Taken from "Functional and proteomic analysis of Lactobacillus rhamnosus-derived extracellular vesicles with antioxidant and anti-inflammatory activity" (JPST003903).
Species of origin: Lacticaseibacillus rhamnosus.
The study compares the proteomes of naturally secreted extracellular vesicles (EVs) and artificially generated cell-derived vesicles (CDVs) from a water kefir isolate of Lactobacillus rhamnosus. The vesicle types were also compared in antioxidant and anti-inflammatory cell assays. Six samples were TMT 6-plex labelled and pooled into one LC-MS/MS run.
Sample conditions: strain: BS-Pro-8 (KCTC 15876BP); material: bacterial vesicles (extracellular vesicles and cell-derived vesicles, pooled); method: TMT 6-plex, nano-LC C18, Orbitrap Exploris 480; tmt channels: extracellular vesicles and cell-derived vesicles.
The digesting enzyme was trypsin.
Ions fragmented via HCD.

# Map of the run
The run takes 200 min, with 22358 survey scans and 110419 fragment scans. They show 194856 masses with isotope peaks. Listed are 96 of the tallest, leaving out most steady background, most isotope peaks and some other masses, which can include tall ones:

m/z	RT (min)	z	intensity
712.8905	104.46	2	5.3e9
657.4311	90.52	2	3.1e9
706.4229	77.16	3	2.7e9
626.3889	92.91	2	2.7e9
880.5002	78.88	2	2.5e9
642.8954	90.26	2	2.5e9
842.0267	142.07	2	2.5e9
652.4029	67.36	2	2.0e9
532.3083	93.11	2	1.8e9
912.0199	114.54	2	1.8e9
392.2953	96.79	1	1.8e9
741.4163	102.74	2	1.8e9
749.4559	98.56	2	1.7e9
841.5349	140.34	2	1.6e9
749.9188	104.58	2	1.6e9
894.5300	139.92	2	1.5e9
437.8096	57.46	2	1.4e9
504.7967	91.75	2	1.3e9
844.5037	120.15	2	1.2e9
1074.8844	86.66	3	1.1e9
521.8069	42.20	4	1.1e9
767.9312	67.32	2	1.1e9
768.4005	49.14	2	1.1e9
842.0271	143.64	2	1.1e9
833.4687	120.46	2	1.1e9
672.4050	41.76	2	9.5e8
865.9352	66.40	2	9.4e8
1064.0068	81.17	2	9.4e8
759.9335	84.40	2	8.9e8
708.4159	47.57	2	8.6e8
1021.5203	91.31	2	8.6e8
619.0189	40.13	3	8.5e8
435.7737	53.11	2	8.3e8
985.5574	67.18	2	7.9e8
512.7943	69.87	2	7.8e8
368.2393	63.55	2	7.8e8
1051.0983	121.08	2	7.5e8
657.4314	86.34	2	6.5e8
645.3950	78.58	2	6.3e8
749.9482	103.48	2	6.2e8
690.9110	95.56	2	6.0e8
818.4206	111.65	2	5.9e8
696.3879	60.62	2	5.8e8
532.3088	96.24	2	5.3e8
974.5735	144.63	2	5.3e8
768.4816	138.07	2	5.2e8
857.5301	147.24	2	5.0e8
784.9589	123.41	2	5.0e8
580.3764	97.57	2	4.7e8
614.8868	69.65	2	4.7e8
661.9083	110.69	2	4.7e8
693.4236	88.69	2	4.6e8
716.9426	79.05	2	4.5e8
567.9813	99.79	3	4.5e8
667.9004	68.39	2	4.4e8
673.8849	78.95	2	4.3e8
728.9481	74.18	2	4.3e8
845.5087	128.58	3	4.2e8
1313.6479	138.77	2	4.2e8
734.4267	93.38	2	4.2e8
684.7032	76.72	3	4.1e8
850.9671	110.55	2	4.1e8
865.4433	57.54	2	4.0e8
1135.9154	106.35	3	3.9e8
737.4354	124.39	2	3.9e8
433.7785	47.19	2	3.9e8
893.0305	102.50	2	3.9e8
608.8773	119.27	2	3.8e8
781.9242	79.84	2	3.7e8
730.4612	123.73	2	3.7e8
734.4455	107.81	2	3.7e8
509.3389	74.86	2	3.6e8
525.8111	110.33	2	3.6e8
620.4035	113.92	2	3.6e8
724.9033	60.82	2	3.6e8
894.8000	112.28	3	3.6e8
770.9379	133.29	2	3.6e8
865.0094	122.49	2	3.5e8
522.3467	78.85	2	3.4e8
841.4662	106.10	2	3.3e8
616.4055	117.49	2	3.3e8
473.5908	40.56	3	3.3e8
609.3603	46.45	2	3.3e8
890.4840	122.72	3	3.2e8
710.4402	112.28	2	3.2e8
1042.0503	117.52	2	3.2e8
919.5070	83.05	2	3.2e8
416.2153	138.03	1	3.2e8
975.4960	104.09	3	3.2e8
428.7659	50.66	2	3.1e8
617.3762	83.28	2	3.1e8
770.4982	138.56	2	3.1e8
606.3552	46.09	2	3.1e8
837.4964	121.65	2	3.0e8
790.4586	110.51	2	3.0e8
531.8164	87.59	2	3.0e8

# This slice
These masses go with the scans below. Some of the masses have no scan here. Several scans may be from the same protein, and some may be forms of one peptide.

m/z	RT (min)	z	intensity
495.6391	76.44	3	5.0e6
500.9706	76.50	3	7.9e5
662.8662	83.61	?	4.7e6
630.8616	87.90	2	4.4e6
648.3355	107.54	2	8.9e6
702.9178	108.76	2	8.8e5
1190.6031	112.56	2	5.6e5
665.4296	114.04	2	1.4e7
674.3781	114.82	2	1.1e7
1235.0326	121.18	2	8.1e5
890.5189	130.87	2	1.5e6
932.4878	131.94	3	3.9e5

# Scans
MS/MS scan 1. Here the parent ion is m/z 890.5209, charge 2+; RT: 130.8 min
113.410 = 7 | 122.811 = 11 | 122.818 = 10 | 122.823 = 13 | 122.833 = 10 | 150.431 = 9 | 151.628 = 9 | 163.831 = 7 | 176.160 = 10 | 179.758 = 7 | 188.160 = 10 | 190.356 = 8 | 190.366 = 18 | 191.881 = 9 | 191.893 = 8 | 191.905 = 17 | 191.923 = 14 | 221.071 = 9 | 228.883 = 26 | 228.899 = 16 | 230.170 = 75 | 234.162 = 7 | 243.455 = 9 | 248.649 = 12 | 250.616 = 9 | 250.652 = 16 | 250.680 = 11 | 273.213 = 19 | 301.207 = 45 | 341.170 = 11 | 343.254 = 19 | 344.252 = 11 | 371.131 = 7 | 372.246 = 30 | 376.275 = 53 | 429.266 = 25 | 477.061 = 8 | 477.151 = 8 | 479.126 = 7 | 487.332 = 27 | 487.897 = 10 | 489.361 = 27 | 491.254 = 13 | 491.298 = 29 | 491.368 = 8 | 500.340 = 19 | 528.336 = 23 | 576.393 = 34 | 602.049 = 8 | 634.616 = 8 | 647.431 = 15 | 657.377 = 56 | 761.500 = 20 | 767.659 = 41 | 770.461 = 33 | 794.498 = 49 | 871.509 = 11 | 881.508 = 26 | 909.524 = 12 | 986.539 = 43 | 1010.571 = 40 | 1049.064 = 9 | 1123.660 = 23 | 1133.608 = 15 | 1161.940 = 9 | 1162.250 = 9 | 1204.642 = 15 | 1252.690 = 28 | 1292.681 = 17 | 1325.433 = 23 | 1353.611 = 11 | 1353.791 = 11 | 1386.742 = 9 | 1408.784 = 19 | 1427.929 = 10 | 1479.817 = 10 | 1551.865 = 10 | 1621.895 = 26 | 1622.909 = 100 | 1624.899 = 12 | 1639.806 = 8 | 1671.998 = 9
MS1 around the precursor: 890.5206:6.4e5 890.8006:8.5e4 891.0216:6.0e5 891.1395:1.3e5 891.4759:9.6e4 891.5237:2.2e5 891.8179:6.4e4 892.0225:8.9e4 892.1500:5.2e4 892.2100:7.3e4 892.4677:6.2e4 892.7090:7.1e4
Ranked matches:
* (+229.16)-AAGVEITDFASLK(+229.16) (confidence 99%)
Protein: Uronate isomerase (uxaC, A0A7Y7QF64)
Fragment assignments:
mz,ion
230.170,intact tag
657.377,b5
376.275,y1
794.498,y5
301.207,b1
986.539,b8
1010.571,y7
576.393,y3
770.461,b6
372.246,b2
1252.690,y9
489.361,y2
881.508,p-H2O 2+
429.266,b3
1123.660,y8
528.336,b4
1408.784,y11
273.213,a1
500.340,a4
1204.642,b10
1133.608,b9
647.431,y4
909.524,y6
344.252,a2
871.509,b7
1479.817,y12
1386.742,b12-H2O

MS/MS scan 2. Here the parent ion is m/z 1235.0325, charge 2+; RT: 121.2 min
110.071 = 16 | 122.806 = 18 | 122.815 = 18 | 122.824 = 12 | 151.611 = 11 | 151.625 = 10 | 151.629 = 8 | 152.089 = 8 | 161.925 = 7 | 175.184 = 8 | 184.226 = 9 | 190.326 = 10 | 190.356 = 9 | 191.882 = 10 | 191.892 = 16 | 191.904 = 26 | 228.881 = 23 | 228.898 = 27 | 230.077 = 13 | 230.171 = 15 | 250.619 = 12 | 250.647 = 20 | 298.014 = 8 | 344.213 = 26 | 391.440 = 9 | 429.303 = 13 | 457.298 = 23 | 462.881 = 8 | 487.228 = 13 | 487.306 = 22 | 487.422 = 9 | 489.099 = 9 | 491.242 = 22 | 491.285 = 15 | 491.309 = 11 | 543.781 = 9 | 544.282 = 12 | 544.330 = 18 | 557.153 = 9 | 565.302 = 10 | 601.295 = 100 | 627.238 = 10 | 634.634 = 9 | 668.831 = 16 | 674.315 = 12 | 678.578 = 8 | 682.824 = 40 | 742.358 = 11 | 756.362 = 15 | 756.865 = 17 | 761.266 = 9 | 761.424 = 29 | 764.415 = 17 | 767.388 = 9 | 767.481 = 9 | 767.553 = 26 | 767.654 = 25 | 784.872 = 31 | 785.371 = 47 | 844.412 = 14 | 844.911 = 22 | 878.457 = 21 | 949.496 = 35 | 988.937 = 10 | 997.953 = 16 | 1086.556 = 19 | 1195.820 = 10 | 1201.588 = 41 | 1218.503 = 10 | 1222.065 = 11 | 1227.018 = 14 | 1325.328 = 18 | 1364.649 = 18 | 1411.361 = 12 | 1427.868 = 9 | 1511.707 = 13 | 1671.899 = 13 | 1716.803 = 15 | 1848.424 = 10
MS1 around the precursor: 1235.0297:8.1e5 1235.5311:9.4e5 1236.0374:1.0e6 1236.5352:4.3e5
Ranked matches:
* (+229.16)-NISYGNAHDYFGFYDNNND (confidence 99%)
Protein: Uronate isomerase (uxaC, A0A7Y7QF64)
Fragment assignments:
mz,ion
601.295,b9 2+
785.371,b12 2+ iso1
1201.588,b9
682.824,b10 2+
949.496,b7
784.872,b12 2+
344.213,b1
457.298,b2
878.457,b6
1086.556,b8
1364.649,b10
544.330,b3
764.415,b5
756.865,b11 2+ iso1
110.071,immonium H
756.362,b11 2+
230.171,intact tag
429.303,a2
1511.707,b11
230.077,y2-H2O
674.315,b10-NH3 2+
988.937,b15-NH3 2+

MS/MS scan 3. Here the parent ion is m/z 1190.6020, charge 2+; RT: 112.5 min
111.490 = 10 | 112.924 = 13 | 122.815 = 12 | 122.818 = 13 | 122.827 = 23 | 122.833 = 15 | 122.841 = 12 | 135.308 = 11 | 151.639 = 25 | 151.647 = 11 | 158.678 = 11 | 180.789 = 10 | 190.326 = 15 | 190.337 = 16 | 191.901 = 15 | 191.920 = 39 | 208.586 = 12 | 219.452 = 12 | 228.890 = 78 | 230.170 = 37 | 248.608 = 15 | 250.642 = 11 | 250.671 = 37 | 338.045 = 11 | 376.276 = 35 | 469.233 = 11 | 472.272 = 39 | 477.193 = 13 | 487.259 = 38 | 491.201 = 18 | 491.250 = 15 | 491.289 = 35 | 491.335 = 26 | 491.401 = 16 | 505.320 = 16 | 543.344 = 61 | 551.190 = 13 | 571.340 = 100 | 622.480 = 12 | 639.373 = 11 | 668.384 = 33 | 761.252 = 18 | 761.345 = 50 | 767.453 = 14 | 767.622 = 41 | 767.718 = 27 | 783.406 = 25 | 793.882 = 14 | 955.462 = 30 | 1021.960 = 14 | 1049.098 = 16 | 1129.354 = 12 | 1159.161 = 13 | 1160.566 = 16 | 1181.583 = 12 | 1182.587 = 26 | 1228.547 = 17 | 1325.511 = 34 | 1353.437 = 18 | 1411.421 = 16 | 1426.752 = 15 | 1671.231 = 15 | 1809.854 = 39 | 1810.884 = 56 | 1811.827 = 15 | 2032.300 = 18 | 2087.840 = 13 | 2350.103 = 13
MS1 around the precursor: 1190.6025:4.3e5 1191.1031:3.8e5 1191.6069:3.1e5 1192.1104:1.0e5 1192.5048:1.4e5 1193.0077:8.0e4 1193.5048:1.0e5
Ranked matches:
* (+229.16)-ANGVPEELITGDGDDYEK(+229.16) (confidence 90%)
Protein: Uronate isomerase (uxaC, A0A7Y7QF64)
Fragment assignments:
mz,ion
571.340,b4
543.344,a4
472.272,b3
1809.854,y14
230.170,intact tag
376.276,y1
668.384,b5
955.462,y6
783.406,y4
1228.547,y9
505.320,y2
1181.583,p-H2O 2+

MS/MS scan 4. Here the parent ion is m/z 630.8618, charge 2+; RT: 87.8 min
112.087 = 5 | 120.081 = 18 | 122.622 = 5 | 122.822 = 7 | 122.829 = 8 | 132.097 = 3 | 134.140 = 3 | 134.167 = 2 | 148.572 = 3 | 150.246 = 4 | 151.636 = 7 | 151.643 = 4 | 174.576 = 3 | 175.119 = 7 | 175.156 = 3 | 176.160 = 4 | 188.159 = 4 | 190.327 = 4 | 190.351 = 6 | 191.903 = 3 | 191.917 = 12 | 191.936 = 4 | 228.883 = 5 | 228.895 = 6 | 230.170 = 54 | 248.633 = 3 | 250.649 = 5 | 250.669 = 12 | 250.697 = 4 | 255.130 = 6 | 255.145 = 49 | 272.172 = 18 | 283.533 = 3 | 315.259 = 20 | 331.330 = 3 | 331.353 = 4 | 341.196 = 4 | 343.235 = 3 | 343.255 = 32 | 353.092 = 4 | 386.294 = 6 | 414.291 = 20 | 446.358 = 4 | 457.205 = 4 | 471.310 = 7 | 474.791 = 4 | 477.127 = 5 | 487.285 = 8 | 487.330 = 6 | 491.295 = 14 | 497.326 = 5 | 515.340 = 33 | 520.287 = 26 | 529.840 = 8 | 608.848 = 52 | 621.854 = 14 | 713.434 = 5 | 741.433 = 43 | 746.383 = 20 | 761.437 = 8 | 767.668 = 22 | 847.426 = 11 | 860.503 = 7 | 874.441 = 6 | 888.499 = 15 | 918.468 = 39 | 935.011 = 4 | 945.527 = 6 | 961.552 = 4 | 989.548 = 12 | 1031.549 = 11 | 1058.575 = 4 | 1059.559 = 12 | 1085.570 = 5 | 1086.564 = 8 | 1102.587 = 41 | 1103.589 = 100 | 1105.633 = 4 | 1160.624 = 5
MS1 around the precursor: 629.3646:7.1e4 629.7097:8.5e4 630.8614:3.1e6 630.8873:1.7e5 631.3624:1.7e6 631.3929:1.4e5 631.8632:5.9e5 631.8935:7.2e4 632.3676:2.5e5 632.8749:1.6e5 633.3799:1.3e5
Ranked matches:
* (+229.16)-LATPEFTPR (confidence 99%)
Protein: Uronate isomerase (uxaC, A0A7Y7QF64)
Fragment assignments:
mz,ion
230.170,intact tag
255.145,y2-NH3
741.433,b5
918.468,y8
515.340,b3
343.255,b1
520.287,y4
414.291,b2
746.383,y6
315.259,a1
120.081,immonium F
272.172,y2
888.499,b6
621.854,p-H2O 2+
989.548,b7
847.426,y7
175.119,y1
860.503,a6
386.294,a2
713.434,a5
112.087,immonium R-NH3
497.326,b3-H2O
961.552,a7

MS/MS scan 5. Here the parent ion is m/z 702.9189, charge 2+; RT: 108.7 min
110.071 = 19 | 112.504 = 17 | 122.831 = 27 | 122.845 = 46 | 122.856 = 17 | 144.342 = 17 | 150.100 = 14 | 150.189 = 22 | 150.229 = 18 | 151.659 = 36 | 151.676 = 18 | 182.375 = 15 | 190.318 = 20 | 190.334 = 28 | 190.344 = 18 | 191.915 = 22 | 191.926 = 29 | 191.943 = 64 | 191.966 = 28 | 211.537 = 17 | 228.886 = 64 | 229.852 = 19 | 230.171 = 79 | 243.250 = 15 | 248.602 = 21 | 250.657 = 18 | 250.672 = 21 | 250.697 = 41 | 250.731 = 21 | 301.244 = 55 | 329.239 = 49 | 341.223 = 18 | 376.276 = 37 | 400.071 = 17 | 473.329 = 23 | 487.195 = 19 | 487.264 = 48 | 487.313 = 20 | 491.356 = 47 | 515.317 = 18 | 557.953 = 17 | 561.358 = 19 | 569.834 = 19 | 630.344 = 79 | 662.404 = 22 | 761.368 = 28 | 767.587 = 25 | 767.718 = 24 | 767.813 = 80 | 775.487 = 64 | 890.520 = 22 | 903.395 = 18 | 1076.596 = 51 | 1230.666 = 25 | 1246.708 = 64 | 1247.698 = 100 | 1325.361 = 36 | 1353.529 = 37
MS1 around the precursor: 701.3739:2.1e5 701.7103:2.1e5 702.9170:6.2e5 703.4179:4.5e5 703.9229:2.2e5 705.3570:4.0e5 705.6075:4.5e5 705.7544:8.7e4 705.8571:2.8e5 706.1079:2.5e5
Ranked matches:
* (+229.16)-VWDLTNAK(+229.16) (confidence 99%)
Protein: Uronate isomerase (uxaC, A0A7Y7QF64)
Fragment assignments:
mz,ion
230.171,intact tag
630.344,b3
775.487,y5
301.244,a1
1076.596,y7
329.239,b1
376.276,y1
662.404,y4
890.520,y6
561.358,y3
515.317,b2

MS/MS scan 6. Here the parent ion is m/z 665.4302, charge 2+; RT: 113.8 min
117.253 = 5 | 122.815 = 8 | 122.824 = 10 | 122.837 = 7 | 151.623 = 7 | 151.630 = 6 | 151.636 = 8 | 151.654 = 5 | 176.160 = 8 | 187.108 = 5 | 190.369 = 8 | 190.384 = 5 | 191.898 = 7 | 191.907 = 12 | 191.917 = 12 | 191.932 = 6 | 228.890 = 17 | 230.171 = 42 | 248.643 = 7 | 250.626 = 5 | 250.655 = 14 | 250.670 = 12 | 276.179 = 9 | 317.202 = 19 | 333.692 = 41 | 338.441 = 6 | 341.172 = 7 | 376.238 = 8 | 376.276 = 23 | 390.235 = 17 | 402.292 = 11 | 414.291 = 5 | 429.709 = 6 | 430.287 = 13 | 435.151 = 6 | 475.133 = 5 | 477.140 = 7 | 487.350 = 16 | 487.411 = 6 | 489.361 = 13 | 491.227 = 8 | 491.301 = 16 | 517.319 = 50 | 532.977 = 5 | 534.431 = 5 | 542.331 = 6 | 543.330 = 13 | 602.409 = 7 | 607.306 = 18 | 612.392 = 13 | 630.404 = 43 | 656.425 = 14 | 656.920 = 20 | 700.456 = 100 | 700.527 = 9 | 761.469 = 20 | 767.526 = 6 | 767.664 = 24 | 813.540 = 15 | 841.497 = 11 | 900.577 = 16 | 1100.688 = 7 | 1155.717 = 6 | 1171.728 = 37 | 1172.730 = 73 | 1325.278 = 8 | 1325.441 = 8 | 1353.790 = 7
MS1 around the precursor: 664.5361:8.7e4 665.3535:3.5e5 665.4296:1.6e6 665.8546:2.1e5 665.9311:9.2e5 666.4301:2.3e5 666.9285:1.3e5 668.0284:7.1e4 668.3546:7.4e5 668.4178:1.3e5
Ranked matches:
* (+229.16)-SLSLPNLK(+229.16) (confidence 99%)
Protein: Uronate isomerase (uxaC, A0A7Y7QF64)
Fragment assignments:
mz,ion
700.456,y4
517.319,b3
630.404,b4
230.171,intact tag
376.276,y1
656.920,p-NH3 2+
317.202,b1
900.577,y6
813.540,y5
656.425,p-H2O 2+
489.361,y2
430.287,b2
612.392,b4-H2O
841.497,b6
402.292,a2
602.409,a4

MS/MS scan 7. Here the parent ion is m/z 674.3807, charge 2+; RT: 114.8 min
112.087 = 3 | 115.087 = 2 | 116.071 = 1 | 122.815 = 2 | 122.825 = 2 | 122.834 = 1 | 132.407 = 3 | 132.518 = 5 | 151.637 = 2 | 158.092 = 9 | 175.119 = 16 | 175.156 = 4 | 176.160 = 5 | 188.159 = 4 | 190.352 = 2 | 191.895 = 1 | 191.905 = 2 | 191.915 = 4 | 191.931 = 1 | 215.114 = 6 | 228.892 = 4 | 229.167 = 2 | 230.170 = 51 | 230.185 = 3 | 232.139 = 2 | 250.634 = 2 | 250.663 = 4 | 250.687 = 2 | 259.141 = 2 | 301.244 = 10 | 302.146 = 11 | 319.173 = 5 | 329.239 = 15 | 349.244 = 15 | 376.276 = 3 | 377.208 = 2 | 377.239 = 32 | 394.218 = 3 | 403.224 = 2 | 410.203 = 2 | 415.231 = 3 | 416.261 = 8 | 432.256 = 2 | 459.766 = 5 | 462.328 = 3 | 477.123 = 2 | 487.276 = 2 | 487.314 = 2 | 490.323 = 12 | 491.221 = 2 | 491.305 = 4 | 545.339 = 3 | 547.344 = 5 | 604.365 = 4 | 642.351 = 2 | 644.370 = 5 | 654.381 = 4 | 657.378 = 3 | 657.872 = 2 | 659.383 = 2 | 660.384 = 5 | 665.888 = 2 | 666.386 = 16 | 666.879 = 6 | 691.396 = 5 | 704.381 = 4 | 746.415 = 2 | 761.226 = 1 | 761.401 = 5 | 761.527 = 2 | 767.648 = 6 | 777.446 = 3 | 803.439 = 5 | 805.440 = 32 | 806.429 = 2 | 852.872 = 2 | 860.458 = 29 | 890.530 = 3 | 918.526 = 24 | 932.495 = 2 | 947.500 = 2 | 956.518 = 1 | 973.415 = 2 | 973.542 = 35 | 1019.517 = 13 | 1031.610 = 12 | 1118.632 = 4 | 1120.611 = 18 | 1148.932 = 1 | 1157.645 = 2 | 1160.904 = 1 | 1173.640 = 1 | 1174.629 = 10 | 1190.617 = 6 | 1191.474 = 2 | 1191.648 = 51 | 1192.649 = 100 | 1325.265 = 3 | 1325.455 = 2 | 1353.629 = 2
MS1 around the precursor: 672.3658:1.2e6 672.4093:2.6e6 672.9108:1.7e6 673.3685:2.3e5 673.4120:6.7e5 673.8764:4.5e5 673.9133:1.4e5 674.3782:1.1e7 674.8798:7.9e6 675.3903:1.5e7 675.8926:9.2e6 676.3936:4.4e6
Ranked matches:
* (+229.16)-VPYDLDALGR (confidence 90%)
Protein: Uronate isomerase (uxaC, A0A7Y7QF64)
Fragment assignments:
mz,ion
230.170,intact tag
175.119,y1
329.239,b1
1019.517,y9
301.244,a1
158.092,y1-NH3
416.261,y4
215.114,y2-NH3
644.370,y6
704.381,b4
112.087,immonium R-NH3
932.495,b6
232.139,y2
1173.640,b9

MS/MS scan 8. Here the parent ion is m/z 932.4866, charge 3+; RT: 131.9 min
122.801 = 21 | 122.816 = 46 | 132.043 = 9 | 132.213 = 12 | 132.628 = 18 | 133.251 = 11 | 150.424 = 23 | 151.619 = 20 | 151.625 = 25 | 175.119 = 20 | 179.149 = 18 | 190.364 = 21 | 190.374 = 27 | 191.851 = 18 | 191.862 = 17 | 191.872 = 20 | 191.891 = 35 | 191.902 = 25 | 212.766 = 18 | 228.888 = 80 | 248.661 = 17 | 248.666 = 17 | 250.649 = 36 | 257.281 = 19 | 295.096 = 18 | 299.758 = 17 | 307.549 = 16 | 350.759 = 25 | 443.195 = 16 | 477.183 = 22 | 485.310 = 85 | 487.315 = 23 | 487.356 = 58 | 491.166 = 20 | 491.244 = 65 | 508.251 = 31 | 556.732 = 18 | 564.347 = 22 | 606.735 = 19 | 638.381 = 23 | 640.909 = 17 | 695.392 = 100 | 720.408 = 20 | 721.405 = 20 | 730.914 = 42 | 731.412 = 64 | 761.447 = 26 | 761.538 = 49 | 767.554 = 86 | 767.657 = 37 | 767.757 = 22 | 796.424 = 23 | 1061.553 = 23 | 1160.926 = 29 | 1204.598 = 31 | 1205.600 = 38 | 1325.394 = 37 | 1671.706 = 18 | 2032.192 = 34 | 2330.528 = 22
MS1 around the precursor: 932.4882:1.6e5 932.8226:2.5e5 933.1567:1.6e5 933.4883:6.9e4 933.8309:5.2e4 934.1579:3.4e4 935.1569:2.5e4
Ranked matches:
* (+229.16)-K(+229.16)IGPDTGFDAMGSQPDLVGEFR (confidence 90%)
Protein: Uronate isomerase (uxaC, A0A7Y7QF64)
Fragment assignments:
mz,ion
695.392,b9 2+
485.310,b5 2+
731.412,b10 2+ iso1
730.914,b10 2+
1205.600,y11 iso1
1204.598,y11
508.251,y4
350.759,b2 2+
796.424,b11 2+
564.347,b7 2+
175.119,y1
720.408,y6

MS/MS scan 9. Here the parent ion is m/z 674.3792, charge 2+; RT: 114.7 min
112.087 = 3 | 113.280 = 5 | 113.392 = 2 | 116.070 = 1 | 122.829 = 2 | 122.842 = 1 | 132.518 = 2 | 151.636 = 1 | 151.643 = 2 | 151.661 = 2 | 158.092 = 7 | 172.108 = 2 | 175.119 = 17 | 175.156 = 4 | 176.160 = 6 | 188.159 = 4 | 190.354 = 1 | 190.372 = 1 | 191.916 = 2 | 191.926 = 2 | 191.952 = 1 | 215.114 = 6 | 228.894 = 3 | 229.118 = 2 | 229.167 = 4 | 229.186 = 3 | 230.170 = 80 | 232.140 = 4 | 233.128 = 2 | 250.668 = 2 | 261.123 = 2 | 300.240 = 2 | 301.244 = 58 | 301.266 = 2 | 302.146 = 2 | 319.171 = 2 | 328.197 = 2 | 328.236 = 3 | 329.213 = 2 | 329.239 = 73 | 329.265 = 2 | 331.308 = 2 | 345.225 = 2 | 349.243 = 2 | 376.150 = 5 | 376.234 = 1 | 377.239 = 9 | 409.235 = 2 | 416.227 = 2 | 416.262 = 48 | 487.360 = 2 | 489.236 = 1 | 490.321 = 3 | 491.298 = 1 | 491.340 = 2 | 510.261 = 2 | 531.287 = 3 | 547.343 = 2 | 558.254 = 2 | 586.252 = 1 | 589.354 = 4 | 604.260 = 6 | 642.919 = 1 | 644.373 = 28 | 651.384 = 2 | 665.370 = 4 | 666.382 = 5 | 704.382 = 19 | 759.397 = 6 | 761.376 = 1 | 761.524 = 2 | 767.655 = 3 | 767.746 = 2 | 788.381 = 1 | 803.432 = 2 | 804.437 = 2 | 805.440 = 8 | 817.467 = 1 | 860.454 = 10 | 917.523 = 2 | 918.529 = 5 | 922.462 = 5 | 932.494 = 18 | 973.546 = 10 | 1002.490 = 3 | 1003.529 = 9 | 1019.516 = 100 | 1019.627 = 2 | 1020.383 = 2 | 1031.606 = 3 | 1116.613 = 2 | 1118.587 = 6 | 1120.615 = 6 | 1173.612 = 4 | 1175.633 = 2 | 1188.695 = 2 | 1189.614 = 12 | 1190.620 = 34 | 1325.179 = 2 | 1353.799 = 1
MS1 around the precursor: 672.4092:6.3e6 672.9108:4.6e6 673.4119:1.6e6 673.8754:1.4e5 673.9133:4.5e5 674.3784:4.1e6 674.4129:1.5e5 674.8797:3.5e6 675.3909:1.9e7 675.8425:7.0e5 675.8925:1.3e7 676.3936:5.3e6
The same precursor as scan 7 and at about the same time. Recurring here: scan 7's b1, b4, b6, y1, y2, y4, y6 and y9.
Ranked matches:
* (+229.16)-VPYDLDALGR (confidence 99%)
Protein: Uronate isomerase (uxaC, A0A7Y7QF64)
Fragment assignments:
mz,ion
1019.516,y9
230.170,intact tag
329.239,b1
301.244,a1
416.262,y4
644.373,y6
704.382,b4
932.494,b6
175.119,y1
1003.529,b7
158.092,y1-NH3
215.114,y2-NH3
759.397,y7
604.260,PYDLD internal
922.462,y8
376.150,PYD internal
665.370,p-H2O 2+
232.140,y2
589.354,b3
1002.490,y9-NH3
112.087,immonium R-NH3
531.287,y5
233.128,PY-CO internal
328.197,y3-NH3
1116.613,b8
229.118,DL internal
345.225,y3
510.261,y9 2+
261.123,PY internal
817.467,b5
489.236,PYDL internal

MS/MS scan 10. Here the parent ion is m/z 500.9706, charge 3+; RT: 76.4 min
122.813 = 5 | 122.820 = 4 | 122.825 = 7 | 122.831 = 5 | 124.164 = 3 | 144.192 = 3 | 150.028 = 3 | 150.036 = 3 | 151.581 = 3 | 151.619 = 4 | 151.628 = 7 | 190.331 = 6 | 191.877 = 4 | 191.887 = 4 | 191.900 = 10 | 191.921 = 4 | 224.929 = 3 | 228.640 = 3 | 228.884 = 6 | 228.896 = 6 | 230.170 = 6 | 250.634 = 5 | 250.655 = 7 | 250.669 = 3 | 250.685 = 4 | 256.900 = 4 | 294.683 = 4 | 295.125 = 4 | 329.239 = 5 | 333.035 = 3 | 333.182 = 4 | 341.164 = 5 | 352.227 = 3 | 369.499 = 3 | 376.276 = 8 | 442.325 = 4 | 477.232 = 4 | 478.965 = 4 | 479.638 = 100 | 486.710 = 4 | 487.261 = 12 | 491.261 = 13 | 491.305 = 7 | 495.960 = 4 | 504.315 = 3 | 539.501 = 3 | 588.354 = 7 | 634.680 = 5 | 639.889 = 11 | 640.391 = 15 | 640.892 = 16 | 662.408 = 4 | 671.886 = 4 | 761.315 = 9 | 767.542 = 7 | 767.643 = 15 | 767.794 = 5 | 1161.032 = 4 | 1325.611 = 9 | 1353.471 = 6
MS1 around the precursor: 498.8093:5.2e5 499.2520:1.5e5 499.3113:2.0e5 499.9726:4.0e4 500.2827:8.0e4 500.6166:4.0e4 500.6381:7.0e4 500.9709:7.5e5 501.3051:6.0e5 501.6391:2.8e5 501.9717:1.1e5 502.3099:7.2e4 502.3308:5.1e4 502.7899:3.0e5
Ranked matches:
* (+229.16)-VLPAM(+15.99)RPDK(+229.16) (confidence 90%)
Protein: Uronate isomerase (uxaC, A0A7Y7QF64)
Fragment assignments:
mz,ion
479.638,p-CH4SO 3+
376.276,y1
491.305,y2
588.354,y3
230.170,intact tag
329.239,b1
294.683,y3 2+
442.325,b2

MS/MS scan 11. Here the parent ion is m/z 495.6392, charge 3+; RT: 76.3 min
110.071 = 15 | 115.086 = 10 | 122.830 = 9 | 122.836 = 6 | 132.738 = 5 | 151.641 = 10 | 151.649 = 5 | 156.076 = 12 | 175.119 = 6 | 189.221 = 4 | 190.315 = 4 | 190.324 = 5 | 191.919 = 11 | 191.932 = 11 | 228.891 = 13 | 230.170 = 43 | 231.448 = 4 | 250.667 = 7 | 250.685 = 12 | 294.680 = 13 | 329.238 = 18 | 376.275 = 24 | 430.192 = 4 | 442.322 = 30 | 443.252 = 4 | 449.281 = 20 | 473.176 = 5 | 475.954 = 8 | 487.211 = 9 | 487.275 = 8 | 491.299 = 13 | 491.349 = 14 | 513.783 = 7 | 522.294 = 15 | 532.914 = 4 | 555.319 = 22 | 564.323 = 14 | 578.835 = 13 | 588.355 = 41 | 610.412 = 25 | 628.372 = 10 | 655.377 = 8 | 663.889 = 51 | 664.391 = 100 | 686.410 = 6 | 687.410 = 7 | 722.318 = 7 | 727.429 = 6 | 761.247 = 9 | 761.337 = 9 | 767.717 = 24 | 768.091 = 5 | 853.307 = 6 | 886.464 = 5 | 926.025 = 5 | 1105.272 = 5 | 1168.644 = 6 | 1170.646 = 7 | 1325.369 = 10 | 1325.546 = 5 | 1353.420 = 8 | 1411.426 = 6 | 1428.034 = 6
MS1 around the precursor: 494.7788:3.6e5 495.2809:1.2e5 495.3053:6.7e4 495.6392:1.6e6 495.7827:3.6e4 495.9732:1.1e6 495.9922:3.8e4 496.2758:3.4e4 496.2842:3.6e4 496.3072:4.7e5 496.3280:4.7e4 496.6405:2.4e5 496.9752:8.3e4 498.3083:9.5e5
Relative to scan 10, the neutral mass is about 15.99 Da lighter. The peaks in common include that scan's b1, b2, y1, y2, y3 and y3 2+.
Ranked matches:
* (+229.16)-VLPAMRPDK(+229.16) (confidence 99%)
Protein: Uronate isomerase (uxaC, A0A7Y7QF64)
Fragment assignments:
mz,ion
230.170,intact tag
588.355,y3
442.322,b2
610.412,b4
376.275,y1
555.319,b8 2+
449.281,b6 2+
329.238,b1
522.294,y7 2+
578.835,y8 2+
491.299,y2
294.680,y3 2+
513.783,y7-NH3 2+
727.429,y4-NH3

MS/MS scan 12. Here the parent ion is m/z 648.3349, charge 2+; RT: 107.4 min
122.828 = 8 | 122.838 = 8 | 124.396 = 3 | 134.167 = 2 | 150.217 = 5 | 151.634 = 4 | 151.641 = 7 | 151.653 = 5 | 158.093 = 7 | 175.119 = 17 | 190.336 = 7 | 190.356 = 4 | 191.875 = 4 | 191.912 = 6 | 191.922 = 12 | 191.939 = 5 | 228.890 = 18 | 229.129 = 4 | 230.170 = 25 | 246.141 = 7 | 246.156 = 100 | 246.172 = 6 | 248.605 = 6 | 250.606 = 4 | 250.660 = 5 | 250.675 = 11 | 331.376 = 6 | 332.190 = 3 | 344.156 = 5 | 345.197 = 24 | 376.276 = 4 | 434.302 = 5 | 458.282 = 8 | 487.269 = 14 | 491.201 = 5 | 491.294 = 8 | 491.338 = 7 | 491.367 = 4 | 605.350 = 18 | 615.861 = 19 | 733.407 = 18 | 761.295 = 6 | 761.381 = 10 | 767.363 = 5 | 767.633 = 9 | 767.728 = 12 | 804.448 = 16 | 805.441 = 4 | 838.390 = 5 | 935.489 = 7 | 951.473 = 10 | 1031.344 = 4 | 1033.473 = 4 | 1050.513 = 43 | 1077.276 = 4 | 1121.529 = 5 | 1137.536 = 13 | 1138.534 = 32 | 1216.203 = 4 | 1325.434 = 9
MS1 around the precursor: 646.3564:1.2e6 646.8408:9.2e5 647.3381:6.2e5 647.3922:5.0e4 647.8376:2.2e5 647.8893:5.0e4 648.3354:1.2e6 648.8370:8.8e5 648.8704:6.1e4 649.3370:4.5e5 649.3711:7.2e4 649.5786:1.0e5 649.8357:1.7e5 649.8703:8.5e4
Ranked matches:
* (+229.16)-DLFQAMDAR (confidence 99%)
Protein: Uronate isomerase (uxaC, A0A7Y7QF64)
Fragment assignments:
mz,ion
246.156,y2
1050.513,b7
230.170,intact tag
345.197,b1
605.350,b3
733.407,b4
175.119,y1
804.448,b5
951.473,y8
458.282,b2
158.093,y1-NH3
935.489,b6
838.390,y7
344.156,y3-NH3
229.129,y2-NH3

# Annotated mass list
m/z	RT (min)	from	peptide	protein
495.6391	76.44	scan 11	(+229.16)-VLPAMRPDK(+229.16)	uxaC
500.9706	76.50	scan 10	(+229.16)-VLPAM(+15.99)RPDK(+229.16)	uxaC
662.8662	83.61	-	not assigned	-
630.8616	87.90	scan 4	(+229.16)-LATPEFTPR	uxaC
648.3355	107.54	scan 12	(+229.16)-DLFQAMDAR	uxaC
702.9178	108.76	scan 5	(+229.16)-VWDLTNAK(+229.16)	uxaC
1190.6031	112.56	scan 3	(+229.16)-ANGVPEELITGDGDDYEK(+229.16)	uxaC
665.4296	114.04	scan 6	(+229.16)-SLSLPNLK(+229.16)	uxaC
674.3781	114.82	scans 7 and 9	(+229.16)-VPYDLDALGR	uxaC
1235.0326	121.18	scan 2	(+229.16)-NISYGNAHDYFGFYDNNND	uxaC
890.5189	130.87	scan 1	(+229.16)-AAGVEITDFASLK(+229.16)	uxaC
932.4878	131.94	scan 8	(+229.16)-K(+229.16)IGPDTGFDAMGSQPDLVGEFR	uxaC

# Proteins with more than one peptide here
- Scans 1, 2, 3, 4, 5, 6, 7, 8, 9, 10, 11 and 12: 10 peptides of Uronate isomerase (uxaC, A0A7Y7QF64). These scans cover residues 70-87, 129-145, 183-191, 210-222, 306-344, 446-455 and 459-477 of its 477 residues.